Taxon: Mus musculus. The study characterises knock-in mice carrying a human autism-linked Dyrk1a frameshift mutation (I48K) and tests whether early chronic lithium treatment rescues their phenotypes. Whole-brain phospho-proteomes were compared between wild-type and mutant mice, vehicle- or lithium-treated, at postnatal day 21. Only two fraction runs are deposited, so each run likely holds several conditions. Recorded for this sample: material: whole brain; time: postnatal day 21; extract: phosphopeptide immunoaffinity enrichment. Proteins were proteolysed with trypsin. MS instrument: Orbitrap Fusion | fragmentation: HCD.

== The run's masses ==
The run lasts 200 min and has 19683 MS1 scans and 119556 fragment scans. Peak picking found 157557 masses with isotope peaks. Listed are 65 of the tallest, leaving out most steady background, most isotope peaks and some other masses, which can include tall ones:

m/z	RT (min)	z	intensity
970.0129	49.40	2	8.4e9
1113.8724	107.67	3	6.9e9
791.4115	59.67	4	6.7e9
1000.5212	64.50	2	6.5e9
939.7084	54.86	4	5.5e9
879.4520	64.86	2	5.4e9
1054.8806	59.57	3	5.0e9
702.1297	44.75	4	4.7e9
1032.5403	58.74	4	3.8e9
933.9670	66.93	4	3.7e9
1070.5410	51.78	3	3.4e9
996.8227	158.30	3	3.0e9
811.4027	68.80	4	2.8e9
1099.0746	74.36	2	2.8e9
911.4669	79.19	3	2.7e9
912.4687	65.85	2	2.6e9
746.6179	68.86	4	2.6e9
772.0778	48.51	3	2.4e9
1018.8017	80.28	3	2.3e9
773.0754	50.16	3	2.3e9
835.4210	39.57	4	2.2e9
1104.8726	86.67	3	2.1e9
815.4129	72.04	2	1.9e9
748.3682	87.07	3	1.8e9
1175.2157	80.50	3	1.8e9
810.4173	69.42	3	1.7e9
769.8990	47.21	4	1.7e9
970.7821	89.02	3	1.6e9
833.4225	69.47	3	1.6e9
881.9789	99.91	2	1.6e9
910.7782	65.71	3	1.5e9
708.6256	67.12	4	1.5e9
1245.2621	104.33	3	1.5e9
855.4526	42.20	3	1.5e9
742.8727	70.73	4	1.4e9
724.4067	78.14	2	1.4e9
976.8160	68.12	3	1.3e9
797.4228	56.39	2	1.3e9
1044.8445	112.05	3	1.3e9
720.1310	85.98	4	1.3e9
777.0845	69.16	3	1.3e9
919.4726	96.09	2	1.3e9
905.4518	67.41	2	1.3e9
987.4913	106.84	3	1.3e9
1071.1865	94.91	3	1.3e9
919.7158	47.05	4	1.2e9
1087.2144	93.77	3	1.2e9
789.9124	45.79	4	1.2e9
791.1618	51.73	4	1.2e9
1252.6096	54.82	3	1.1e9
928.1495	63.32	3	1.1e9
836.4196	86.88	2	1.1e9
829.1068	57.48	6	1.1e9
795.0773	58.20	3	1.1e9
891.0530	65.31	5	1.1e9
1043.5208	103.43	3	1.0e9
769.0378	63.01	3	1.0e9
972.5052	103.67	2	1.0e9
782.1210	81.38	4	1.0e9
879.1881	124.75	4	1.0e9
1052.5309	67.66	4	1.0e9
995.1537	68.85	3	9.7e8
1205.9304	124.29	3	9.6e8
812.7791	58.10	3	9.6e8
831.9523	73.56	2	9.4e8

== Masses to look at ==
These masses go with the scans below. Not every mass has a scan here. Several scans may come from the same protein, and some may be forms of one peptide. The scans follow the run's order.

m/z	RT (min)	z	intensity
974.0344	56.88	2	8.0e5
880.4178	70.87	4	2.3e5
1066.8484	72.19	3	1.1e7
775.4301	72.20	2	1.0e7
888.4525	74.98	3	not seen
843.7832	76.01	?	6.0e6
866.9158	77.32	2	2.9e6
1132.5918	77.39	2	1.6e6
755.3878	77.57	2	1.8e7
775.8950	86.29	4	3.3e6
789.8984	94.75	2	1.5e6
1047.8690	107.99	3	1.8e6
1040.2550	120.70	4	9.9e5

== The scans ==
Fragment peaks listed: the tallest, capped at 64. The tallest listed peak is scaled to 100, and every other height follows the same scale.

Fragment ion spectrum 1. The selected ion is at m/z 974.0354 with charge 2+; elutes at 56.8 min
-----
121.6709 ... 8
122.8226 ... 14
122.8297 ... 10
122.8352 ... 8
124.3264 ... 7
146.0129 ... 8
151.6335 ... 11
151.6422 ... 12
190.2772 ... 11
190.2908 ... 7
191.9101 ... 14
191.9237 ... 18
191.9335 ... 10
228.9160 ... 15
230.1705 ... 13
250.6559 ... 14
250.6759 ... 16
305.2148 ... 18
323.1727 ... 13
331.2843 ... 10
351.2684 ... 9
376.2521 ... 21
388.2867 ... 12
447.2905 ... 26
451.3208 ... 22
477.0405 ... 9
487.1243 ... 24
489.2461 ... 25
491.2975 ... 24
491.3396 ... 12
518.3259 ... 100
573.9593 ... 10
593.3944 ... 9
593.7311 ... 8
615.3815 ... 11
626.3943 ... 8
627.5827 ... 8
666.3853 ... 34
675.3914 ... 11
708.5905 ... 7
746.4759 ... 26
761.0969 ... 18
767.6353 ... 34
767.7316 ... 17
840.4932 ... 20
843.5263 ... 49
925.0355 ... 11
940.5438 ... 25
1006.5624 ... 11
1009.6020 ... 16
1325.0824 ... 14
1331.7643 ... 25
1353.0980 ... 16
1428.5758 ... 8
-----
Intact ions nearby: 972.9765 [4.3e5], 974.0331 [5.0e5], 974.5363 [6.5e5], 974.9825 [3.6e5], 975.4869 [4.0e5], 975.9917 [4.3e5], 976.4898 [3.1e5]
Plausible peptides:
#1 (tmtpro)-AAAPPQPS(ph)PPPTK(tmtpro): confident, 99%
Fragment ions: whole tag = 305.2148, internal PPQ = 323.1727, b1 = 376.2521, b2 = 447.2905, y1 = 451.3208, b3 = 518.3259, b4 = 615.3815, y10-H3PO4++ = 666.3853, y4 = 746.4759, b6 = 840.4932, y5 = 843.5263, b8-H3PO4 = 1006.5624, y7-H3PO4 = 1009.6020, y10-H3PO4 = 1331.7643

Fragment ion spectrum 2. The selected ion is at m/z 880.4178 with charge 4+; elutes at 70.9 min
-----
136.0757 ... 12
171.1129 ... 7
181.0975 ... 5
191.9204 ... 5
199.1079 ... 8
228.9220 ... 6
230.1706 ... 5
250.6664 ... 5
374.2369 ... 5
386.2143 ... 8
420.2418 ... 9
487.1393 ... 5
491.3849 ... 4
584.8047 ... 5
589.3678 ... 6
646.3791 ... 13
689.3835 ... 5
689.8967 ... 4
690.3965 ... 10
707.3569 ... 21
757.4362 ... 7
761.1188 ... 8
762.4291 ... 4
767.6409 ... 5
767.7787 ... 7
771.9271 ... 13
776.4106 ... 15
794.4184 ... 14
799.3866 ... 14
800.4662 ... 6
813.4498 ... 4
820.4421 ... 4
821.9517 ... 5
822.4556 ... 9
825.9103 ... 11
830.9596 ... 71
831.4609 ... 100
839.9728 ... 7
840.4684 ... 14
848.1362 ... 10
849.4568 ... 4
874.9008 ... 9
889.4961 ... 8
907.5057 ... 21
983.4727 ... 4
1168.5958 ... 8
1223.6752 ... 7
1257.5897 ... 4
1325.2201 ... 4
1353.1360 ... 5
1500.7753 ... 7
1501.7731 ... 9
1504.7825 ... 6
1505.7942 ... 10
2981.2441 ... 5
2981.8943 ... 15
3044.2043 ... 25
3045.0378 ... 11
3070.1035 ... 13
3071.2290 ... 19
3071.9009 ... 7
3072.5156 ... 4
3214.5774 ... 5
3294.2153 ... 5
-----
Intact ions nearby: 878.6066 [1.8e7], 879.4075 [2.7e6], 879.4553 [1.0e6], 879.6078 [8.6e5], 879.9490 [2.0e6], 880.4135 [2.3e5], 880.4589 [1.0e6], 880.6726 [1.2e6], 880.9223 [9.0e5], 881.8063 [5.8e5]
Plausible peptides:
#1 (tmtpro)-N(deam)SLSSLPTYSTGGAEPT(ph)TNSPGGHLPSHGPGR: probable, 90%
Fragment ions: imm(Y) = 136.0757, y4 = 386.2143, b1 = 420.2418, y12++ = 584.8047, b4-H2O = 689.3835, y7 = 707.3569, b5-H2O = 776.4106, b5 = 794.4184, y8 = 820.4421, y17-H3PO4++ = 825.9103, y17++ = 874.9008, b6-H2O = 889.4961, b6 = 907.5057, y12 = 1168.5958, y26-H3PO4++ = 1257.5897

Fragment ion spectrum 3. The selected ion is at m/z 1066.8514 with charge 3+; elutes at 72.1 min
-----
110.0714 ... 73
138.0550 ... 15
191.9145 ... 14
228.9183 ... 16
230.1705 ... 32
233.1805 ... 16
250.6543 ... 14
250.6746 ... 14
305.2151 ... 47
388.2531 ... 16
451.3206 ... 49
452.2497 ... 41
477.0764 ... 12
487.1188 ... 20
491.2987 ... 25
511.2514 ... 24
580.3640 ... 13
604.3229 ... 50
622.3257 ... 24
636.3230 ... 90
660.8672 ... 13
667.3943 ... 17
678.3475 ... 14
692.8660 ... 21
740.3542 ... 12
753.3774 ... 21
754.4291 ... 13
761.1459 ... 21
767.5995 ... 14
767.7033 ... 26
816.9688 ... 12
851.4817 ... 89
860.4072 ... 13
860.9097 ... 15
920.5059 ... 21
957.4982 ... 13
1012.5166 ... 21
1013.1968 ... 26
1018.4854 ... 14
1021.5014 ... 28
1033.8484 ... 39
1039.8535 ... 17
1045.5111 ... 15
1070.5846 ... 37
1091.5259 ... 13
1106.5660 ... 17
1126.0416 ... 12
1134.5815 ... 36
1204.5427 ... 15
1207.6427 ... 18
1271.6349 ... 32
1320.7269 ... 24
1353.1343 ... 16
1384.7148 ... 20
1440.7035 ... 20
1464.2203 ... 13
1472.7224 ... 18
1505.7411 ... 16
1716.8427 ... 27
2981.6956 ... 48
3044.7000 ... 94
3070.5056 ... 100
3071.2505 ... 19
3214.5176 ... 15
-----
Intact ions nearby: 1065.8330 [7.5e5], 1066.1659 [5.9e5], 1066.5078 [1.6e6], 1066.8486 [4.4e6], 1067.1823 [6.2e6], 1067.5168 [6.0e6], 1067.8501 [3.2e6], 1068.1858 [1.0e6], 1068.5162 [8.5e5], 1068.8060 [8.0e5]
Plausible peptides:
#1 (tmtpro)-M(ox)PETNQLHLPNPSSQADS(ph)PSSEK(tmtpro): confident, 99%
Fragment ions: imm(H) = 110.0714, whole tag = 305.2151, y1 = 451.3206, b1 = 452.2497, y2 = 580.3640, b8++ = 636.3230, y3 = 667.3943, b3 = 678.3475, b9++ = 692.8660, y12-H3PO4++ = 753.3774, y4 = 754.4291, y5 = 851.4817, y6-H3PO4 = 920.5059, b6-CH4SO = 957.4982, y6 = 1018.4854, b6 = 1021.5014, precursor-CH4SO+++ = 1045.5111, b7-CH4SO = 1070.5846, y8-H3PO4 = 1106.5660, b7 = 1134.5815, y8 = 1204.5427, b8-CH4SO = 1207.6427, b8 = 1271.6349, b9-CH4SO = 1320.7269, b9 = 1384.7148, y12-H3PO4 = 1505.7411, y14-H3PO4 = 1716.8427

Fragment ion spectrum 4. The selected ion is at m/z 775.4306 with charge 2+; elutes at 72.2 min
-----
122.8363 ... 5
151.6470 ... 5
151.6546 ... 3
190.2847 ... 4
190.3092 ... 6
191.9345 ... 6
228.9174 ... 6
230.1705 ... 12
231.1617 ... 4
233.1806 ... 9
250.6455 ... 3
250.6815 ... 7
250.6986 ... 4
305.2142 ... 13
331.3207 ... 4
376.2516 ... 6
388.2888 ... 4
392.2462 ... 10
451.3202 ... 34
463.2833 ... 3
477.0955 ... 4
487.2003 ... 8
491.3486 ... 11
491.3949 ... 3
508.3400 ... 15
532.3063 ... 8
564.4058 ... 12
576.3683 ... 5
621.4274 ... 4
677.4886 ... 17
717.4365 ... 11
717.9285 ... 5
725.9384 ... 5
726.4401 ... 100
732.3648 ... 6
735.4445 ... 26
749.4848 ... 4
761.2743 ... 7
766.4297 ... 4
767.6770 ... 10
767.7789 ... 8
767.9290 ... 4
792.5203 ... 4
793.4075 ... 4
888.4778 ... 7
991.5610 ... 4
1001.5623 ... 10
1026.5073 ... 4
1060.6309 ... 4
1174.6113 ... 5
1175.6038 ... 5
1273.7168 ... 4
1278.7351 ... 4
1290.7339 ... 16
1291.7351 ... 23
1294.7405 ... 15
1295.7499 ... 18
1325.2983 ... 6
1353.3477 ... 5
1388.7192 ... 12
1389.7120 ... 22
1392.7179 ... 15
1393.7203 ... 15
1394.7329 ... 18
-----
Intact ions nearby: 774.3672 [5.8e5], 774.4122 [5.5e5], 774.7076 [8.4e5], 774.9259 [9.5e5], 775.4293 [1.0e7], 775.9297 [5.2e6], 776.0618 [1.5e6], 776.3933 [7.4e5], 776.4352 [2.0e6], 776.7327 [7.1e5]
Plausible peptides:
#1 (tmtpro)-SAS(ph)QDLIK(tmtpro): probable, 95%
Fragment ions: whole tag = 305.2142, b1 = 392.2462, y1 = 451.3202, b2 = 463.2833, b3-H3PO4 = 532.3063, y2 = 564.4058, y3 = 677.4886, precursor-H3PO4++ = 726.4401, precursor-H2O++ = 766.4297, y4 = 792.5203, b6-H3PO4 = 888.4778, b7-H3PO4 = 1001.5623, y7-H3PO4 = 1060.6309

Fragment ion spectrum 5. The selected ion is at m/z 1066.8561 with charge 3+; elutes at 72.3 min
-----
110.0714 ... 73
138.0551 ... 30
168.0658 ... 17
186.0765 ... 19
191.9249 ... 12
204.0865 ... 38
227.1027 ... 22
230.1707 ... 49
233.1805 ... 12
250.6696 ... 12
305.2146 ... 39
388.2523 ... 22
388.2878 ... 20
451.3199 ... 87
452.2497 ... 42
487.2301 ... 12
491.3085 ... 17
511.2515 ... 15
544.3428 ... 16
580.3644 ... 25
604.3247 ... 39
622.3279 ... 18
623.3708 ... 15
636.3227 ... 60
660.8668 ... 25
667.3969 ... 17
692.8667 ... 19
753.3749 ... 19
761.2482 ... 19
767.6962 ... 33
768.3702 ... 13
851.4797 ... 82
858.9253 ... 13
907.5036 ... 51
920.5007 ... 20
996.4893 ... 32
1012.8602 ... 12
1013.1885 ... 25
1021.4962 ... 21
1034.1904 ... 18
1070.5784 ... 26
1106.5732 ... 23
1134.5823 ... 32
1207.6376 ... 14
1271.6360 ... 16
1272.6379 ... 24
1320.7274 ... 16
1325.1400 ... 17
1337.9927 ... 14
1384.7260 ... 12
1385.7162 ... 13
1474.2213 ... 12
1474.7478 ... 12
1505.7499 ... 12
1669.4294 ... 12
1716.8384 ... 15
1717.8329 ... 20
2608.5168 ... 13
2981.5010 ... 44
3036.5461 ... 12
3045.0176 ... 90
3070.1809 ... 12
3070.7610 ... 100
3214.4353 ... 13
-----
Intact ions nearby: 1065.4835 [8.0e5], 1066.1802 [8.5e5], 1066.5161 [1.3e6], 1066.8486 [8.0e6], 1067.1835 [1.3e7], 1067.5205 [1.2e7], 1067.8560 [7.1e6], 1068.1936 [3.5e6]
Same precursor as scan 3 and at about the same time. Recurring here: scan 3's b8, b8++, b9, b9++, y1, y2, y3 and y5.
Plausible peptides:
#1 (tmtpro)-M(ox)PETNQLHLPNPSSQADS(ph)PSSEK(tmtpro): confident, 99%
Fragment ions: imm(H) = 110.0714, whole tag = 305.2146, y1 = 451.3199, b1 = 452.2497, y2 = 580.3644, b8++ = 636.3227, y3 = 667.3969, b9++ = 692.8667, y12-H3PO4++ = 753.3749, y5 = 851.4797, y14-H3PO4++ = 858.9253, y6-H3PO4 = 920.5007, b6 = 1021.4962, precursor-H3PO4+++ = 1034.1904, b7-CH4SO = 1070.5784, y8-H3PO4 = 1106.5732, b7 = 1134.5823, b8-CH4SO = 1207.6376, b8 = 1271.6360, b8 M+1 = 1272.6379, b9-CH4SO = 1320.7274, b9 = 1384.7260, y12-H3PO4 = 1505.7499, y14-H3PO4 = 1716.8384, y14-H3PO4 M+1 = 1717.8329

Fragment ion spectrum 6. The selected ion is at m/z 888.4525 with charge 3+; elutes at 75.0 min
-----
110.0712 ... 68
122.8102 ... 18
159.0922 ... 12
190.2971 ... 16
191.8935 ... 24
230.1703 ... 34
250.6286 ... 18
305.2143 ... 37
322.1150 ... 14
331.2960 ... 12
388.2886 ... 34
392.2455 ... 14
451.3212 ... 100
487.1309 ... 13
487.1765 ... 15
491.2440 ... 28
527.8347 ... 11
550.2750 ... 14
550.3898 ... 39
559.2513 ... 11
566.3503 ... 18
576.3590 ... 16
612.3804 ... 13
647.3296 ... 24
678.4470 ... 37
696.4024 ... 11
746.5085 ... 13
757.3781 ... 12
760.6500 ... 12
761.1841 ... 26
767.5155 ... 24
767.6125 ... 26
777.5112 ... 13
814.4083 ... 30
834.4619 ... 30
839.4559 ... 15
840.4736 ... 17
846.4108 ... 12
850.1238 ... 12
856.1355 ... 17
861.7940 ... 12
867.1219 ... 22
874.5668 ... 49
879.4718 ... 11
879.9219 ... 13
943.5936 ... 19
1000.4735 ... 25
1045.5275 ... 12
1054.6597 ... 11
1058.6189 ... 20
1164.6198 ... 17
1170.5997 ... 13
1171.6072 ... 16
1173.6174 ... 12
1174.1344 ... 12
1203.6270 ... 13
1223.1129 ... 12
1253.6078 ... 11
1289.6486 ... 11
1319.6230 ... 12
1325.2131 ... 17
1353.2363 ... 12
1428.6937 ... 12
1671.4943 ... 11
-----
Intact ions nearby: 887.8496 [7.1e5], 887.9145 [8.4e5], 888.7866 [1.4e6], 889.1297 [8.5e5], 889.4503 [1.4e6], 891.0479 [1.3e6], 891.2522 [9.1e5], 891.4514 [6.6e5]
Plausible peptides:
#1 (tmtpro)-SQM(ox)FEGVATVHDS(ph)PVQVK(tmtpro): confident, 99%
Fragment ions: imm(H) = 110.0712, whole tag = 305.2143, b1 = 392.2455, y1 = 451.3212, y2 = 550.3898, y8++ = 647.3296, y3 = 678.4470, y4 = 777.5112, b4 = 814.4083, b13-H3PO4++ = 846.4108, precursor-CH4SO+++ = 867.1219, y5 = 874.5668, y6-H3PO4 = 943.5936, b6 = 1000.4735, y7-H3PO4 = 1058.6189, b9-H2O = 1253.6078

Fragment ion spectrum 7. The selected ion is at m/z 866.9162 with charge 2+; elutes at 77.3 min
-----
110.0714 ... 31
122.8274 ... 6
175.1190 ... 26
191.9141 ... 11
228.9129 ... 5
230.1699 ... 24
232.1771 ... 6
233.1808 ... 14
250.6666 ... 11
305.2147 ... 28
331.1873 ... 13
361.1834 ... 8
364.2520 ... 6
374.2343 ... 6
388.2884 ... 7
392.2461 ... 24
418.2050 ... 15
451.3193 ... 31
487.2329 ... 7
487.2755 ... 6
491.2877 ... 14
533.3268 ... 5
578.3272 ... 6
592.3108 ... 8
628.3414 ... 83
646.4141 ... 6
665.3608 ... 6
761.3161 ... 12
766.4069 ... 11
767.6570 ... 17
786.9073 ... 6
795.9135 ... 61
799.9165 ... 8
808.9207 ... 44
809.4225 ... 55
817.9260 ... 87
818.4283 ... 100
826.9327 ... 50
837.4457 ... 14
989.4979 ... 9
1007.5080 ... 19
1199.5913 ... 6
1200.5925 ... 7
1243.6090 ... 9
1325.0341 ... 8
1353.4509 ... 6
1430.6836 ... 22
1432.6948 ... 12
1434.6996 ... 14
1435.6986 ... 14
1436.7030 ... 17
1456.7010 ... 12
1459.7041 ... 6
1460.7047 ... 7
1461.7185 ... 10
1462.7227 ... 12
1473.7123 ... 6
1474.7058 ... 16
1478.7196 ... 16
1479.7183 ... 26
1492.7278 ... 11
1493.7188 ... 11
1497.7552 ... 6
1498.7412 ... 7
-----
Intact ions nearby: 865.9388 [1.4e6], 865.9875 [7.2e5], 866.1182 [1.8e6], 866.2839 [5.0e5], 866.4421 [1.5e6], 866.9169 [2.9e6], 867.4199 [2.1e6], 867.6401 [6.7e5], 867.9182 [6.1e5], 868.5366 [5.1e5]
Plausible peptides:
#1 (tmtpro)-SWSTATS(ph)PLGGER: probable, 90%
#2 (tmtpro)-SWSTAT(ph)SPLGGER: unlikely, 10%
Fragment ions (best match): y1 = 175.1190, whole tag = 305.2147, y3 = 361.1834, a1 = 364.2520, b1 = 392.2461, y4 = 418.2050, b2 = 578.3272, y6 = 628.3414, b3 = 665.3608, b4 = 766.4069, precursor-H3PO4++ = 817.9260, precursor-H3PO4++ M+1 = 818.4283, b5 = 837.4457, b7-H3PO4 = 1007.5080, y12-H3PO4 = 1243.6090

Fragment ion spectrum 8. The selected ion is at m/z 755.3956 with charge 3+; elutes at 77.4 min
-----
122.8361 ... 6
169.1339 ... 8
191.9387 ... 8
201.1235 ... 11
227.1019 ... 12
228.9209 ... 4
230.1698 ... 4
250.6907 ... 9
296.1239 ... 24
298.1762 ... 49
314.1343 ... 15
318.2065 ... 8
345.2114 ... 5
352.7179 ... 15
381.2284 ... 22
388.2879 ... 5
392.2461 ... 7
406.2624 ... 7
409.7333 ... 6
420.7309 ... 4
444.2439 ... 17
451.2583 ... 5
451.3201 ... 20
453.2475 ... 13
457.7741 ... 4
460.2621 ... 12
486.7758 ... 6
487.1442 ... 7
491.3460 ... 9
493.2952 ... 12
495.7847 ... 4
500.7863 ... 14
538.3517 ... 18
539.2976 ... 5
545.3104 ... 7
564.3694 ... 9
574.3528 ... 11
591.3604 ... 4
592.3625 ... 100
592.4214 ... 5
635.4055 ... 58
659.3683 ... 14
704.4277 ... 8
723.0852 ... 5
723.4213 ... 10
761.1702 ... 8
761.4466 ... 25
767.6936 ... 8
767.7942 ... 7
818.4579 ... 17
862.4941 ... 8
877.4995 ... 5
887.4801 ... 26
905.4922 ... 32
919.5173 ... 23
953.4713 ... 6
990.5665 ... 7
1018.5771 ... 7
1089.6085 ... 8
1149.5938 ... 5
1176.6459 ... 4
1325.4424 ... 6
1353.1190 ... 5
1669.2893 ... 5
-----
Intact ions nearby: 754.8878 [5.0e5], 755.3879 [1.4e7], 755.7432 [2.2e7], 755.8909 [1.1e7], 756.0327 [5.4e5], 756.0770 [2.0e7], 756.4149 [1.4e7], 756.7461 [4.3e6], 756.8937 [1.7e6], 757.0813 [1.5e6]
Plausible peptides:
#1 (tmtpro)-TSVPESIASAGTGS(ph)PSK(tmtpro): confident, 99%
Fragment ions: internal SI = 201.1235, internal PE = 227.1019, internal PES-H2O = 296.1239, internal PES = 314.1343, y3++ = 318.2065, y4-H3PO4++ = 352.7179, y5-H3PO4++ = 381.2284, b1 = 406.2624, y1 = 451.3201, y7-H3PO4++ = 460.2621, b2 = 493.2952, y8-H3PO4++ = 495.7847, y2 = 538.3517, y9-H3PO4++ = 539.2976, a3 = 564.3694, b3-H2O = 574.3528, b3 = 592.3625, y3 = 635.4055, y4-H3PO4 = 704.4277, y5-H3PO4 = 761.4466, b5 = 818.4579, y6-H3PO4 = 862.4941, a6 = 877.4995, b6-H2O = 887.4801, b6 = 905.4922, y7-H3PO4 = 919.5173, b7 = 1018.5771, b8 = 1089.6085, b9 = 1176.6459

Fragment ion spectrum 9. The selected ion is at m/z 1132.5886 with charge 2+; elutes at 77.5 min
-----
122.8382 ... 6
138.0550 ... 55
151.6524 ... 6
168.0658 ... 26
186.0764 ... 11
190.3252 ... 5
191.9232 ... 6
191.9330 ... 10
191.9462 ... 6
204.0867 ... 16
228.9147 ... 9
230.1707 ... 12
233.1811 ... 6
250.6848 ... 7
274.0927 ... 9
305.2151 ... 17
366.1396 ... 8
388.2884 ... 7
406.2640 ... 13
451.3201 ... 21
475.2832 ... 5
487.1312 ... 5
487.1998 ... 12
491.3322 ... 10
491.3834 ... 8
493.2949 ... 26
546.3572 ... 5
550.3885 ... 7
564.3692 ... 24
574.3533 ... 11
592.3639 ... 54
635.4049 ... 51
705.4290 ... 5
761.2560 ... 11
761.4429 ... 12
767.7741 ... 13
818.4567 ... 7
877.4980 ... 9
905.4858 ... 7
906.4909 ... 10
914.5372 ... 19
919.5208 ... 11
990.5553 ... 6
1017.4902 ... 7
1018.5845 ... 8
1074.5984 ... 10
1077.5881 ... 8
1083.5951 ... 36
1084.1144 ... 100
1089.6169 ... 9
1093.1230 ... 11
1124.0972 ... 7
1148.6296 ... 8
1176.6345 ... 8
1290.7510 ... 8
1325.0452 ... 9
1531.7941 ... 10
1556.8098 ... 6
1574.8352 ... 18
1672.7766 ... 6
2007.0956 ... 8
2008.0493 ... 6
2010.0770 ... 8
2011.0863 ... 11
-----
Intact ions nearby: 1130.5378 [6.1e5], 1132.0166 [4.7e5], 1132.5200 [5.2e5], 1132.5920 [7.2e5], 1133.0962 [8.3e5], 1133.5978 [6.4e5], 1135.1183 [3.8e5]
The same neutral mass as scan 8, in a different charge state and at about the same time. Recurring here: scan 8's b3, b5, b6, b7, b8, b9, y1 and y3.
Plausible peptides:
#1 (tmtpro)-TSVPESIASAGTGS(ph)PSK(tmtpro): confident, 98%
Fragment ions: whole tag = 305.2151, b1 = 406.2640, y1 = 451.3201, b2-H2O = 475.2832, b2 = 493.2949, a3 = 564.3692, b3-H2O = 574.3533, b3 = 592.3639, y3 = 635.4049, y5-H3PO4 = 761.4429, b5 = 818.4567, a6 = 877.4980, b6 = 905.4858, y7-H3PO4 = 919.5208, y8-H3PO4 = 990.5553, y7 = 1017.4902, b7 = 1018.5845, y9-H3PO4 = 1077.5881, precursor-H3PO4++ = 1083.5951, b8 = 1089.6169, y10-H3PO4 = 1148.6296, b9 = 1176.6345, b14-H3PO4 = 1531.7941, y14-H3PO4 = 1574.8352

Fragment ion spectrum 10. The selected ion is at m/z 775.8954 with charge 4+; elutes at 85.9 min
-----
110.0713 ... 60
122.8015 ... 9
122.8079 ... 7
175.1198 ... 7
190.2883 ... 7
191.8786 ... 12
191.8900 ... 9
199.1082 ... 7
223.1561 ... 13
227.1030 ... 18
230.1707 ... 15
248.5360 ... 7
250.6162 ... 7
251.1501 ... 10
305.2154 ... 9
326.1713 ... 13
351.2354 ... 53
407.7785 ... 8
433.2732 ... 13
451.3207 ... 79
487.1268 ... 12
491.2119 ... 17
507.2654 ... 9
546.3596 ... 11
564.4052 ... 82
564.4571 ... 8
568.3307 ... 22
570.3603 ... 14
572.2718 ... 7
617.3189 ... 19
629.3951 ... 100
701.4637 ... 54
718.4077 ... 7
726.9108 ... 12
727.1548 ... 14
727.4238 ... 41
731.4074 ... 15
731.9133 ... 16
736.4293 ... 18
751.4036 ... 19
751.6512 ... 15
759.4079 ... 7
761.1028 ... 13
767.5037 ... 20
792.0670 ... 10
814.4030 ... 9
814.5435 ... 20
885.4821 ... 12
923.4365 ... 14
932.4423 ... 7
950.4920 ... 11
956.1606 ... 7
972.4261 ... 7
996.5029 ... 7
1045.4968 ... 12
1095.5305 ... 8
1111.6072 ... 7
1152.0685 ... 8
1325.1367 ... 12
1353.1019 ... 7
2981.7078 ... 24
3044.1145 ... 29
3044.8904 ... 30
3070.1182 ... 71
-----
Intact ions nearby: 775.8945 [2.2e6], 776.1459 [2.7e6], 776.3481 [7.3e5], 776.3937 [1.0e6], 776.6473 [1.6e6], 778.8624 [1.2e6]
Plausible peptides:
#1 (tmtpro)-GAIT(ph)PPRSS(ph)PANTC(cam)SPEVIHLK(tmtpro): likely, 75%
#2 (tmtpro)-GAIT(ph)PPRS(ph)SPANTC(cam)SPEVIHLK(tmtpro): unlikely, 10%
#3 anything else: unlikely, 15%
Fragment ions (best match): imm(H) = 110.0713, internal PE-CO = 199.1082, internal IH-CO = 223.1561, internal PE = 227.1030, internal IH = 251.1501, whole tag = 305.2154, internal PEV = 326.1713, y3++ = 351.2354, y4++ = 407.7785, b2 = 433.2732, y1 = 451.3207, b3 = 546.3596, y2 = 564.4052, y7++ = 570.3603, b9-H3PO4++ = 617.3189, b4-H3PO4 = 629.3951, y3 = 701.4637, precursor-H3PO4++++ = 751.4036, precursor-H3PO4++++ M+1 = 751.6512, y18+++ = 792.0670, y4 = 814.5435, y13++ = 885.4821, b15-H3PO4++ = 932.4423, b15-H2O++ = 972.4261, b17-H3PO4++ = 1045.4968

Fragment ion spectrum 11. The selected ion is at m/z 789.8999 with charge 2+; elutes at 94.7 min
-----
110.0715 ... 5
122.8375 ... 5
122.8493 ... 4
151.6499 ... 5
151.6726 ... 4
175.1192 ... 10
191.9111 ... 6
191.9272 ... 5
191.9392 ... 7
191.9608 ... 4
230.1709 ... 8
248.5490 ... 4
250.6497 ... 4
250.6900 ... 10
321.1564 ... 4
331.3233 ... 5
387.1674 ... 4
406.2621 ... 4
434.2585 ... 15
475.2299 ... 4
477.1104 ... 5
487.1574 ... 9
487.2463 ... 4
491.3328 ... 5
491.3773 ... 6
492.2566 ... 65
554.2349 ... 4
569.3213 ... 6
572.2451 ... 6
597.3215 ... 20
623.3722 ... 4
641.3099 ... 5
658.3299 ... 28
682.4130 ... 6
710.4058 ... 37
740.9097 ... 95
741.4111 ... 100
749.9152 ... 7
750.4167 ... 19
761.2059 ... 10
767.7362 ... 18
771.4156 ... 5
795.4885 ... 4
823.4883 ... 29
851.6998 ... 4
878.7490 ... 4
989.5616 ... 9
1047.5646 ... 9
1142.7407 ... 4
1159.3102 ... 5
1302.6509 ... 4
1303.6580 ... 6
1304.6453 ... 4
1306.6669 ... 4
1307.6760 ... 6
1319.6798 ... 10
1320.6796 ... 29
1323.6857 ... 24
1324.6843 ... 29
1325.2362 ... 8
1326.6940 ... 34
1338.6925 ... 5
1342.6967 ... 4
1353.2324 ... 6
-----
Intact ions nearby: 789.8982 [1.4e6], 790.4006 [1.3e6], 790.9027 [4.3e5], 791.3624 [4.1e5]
Plausible peptides:
#1 (tmtpro)-EYIIPS(ph)PGYR: confident, 99%
Fragment ions: y1 = 175.1192, y2-NH3 = 321.1564, a1 = 406.2621, b1 = 434.2585, y4-NH3 = 475.2299, y4 = 492.2566, a2 = 569.3213, b2 = 597.3215, y6-H3PO4 = 658.3299, a3 = 682.4130, b3 = 710.4058, precursor-H3PO4++ = 740.9097, precursor-H3PO4++ M+1 = 741.4111, y7-H3PO4 = 771.4156, b4 = 823.4883, b6-H3PO4 = 989.5616, y9-H3PO4 = 1047.5646

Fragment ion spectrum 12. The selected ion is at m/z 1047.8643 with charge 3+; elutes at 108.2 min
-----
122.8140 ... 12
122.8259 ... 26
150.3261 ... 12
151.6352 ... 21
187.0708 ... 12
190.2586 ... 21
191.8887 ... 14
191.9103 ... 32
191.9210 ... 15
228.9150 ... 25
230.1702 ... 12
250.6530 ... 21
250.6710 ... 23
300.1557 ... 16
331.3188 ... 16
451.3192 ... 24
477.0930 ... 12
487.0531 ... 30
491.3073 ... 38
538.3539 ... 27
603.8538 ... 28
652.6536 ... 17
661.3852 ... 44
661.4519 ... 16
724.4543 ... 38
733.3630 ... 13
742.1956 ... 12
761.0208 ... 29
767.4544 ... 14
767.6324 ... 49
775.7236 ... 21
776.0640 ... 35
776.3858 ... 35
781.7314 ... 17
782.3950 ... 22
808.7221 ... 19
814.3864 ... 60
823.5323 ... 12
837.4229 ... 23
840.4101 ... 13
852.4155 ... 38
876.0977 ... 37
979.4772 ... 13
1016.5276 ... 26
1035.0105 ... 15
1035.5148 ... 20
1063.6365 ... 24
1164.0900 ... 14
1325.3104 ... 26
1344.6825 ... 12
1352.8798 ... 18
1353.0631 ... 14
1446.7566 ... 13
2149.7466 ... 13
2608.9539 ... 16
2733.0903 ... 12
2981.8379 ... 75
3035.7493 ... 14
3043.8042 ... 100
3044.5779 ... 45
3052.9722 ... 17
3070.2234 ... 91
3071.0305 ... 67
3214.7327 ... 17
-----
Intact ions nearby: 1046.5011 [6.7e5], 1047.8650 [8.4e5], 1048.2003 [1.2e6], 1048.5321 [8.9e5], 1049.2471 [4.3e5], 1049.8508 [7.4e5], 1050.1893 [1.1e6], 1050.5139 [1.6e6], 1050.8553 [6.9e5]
Plausible peptides:
#1 (tmtpro)-EGGLPEEQSLTPS(ph)PSANPEISVSK(tmtpro): possible, 40%
#2 (tmtpro)-EGGLPEEQSLT(ph)PSPSANPEISVSK(tmtpro): unlikely, 25%
#3 (tmtpro)-EGGLPEEQSLTPSPS(ph)ANPEISVSK(tmtpro): unlikely, 15%
#4 (tmtpro)-EGGLPEEQS(ph)LTPSPSANPEISVSK(tmtpro): unlikely, 10%
Fragment ions (best match): y1 = 451.3192, y2 = 538.3539, b4 = 661.3852, y4 = 724.4543, y13-NH3++ = 840.4101, b7 = 1016.5276, y7 = 1063.6365

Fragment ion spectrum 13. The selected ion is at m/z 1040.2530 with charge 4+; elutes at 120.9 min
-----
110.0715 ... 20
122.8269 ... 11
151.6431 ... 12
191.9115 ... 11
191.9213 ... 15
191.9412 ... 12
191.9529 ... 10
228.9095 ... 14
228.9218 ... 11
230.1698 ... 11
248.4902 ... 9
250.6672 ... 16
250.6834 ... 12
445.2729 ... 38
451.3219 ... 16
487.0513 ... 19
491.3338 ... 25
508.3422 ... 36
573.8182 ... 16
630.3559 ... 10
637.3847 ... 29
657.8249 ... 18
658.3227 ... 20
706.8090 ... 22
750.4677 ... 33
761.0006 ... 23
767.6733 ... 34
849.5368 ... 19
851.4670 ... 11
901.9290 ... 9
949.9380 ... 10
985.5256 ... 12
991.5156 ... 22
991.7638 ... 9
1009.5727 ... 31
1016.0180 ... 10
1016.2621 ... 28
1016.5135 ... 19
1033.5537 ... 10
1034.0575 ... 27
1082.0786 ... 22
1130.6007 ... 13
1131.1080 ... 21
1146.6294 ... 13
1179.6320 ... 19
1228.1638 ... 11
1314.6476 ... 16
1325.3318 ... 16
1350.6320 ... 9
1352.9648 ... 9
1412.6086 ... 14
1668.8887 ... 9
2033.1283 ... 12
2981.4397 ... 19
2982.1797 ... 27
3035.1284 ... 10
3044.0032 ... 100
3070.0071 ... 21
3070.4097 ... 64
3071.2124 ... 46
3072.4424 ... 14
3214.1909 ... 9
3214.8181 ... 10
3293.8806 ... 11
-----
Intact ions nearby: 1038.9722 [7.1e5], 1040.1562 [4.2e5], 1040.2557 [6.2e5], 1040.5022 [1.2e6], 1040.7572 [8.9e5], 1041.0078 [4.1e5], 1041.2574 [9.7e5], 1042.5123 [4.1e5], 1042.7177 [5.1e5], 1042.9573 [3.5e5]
Plausible peptides:
#1 (tmtpro)-AS(ph)PGSSSGGDRS(ph)PPPPPPPPPSDEALLHC(cam)VLEGK(tmtpro): possible, 55%
#2 (tmtpro)-AS(ph)PGS(ph)SSGGDRSPPPPPPPPPSDEALLHC(cam)VLEGK(tmtpro): unlikely, 10%
#3 (tmtpro)-AS(ph)PGSS(ph)SGGDRSPPPPPPPPPSDEALLHC(cam)VLEGK(tmtpro): unlikely, 10%
#4 (tmtpro)-AS(ph)PGSSS(ph)GGDRSPPPPPPPPPSDEALLHC(cam)VLEGK(tmtpro): unlikely, 10%
#5 anything else: unlikely, 15%
Fragment ions (best match): imm(H) = 110.0715, b2-H3PO4 = 445.2729, y1 = 451.3219, y2 = 508.3422, y7++ = 573.8182, y8++ = 630.3559, y3 = 637.3847, b12-H3PO4++ = 706.8090, y4 = 750.4677, y5 = 849.5368, y6 = 1009.5727, y16++ = 1033.5537, y17++ = 1082.0786, y18++ = 1130.6007, y18++ M+1 = 1131.1080, y7 = 1146.6294, b12-H3PO4 = 1412.6086

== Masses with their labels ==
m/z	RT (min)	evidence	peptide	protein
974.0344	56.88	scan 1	(tmtpro)-AAAPPQPS(ph)PPPTK(tmtpro)	Taf6
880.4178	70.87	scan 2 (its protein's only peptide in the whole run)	(tmtpro)-N(deam)SLSSLPTYSTGGAEPT(ph)TNSPGGHLPSHGPGR	Lzts2 (rests on one peptide)
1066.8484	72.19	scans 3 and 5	(tmtpro)-M(ox)PETNQLHLPNPSSQADS(ph)PSSEK(tmtpro)	Limch1
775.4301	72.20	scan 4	(tmtpro)-SAS(ph)QDLIK(tmtpro)	Limch1
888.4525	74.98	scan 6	(tmtpro)-SQM(ox)FEGVATVHDS(ph)PVQVK(tmtpro)	Limch1
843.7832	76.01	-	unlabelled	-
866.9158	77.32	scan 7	(tmtpro)-SWSTATS(ph)PLGGER (site uncertain)	Limch1
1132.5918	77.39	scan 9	(tmtpro)-TSVPESIASAGTGS(ph)PSK(tmtpro)	Limch1
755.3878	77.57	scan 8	(tmtpro)-TSVPESIASAGTGS(ph)PSK(tmtpro)	Limch1
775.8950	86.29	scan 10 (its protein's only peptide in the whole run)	(tmtpro)-GAIT(ph)PPRSS(ph)PANTC(cam)SPEVIHLK(tmtpro) (site uncertain)	Dgkb (rests on one peptide)
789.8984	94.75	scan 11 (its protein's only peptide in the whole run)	(tmtpro)-EYIIPS(ph)PGYR	Abcc5 (rests on one peptide)
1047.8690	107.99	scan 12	(tmtpro)-EGGLPEEQSLTPS(ph)PSANPEISVSK(tmtpro) (site uncertain)	Limch1
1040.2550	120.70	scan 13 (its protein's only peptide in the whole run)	(tmtpro)-AS(ph)PGSSSGGDRS(ph)PPPPPPPPPSDEALLHC(cam)VLEGK(tmtpro) (site uncertain)	Lzts2 (rests on one peptide)

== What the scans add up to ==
- Scans 2 and 13: 2 peptides of Leucine zipper putative tumor suppressor 2 (Lzts2, Q91YU6). These scans cover residues 223-254 and 300-333 of its 671 residues.
- Scans 3, 4, 5, 6, 7, 8, 9 and 12: 6 peptides of LIM and calponin homology domains-containing protein 1 (Limch1, Q3UH68). These scans cover residues 297-309, 377-384, 510-526, 591-608, 734-756 and 889-912 of its 1057 residues.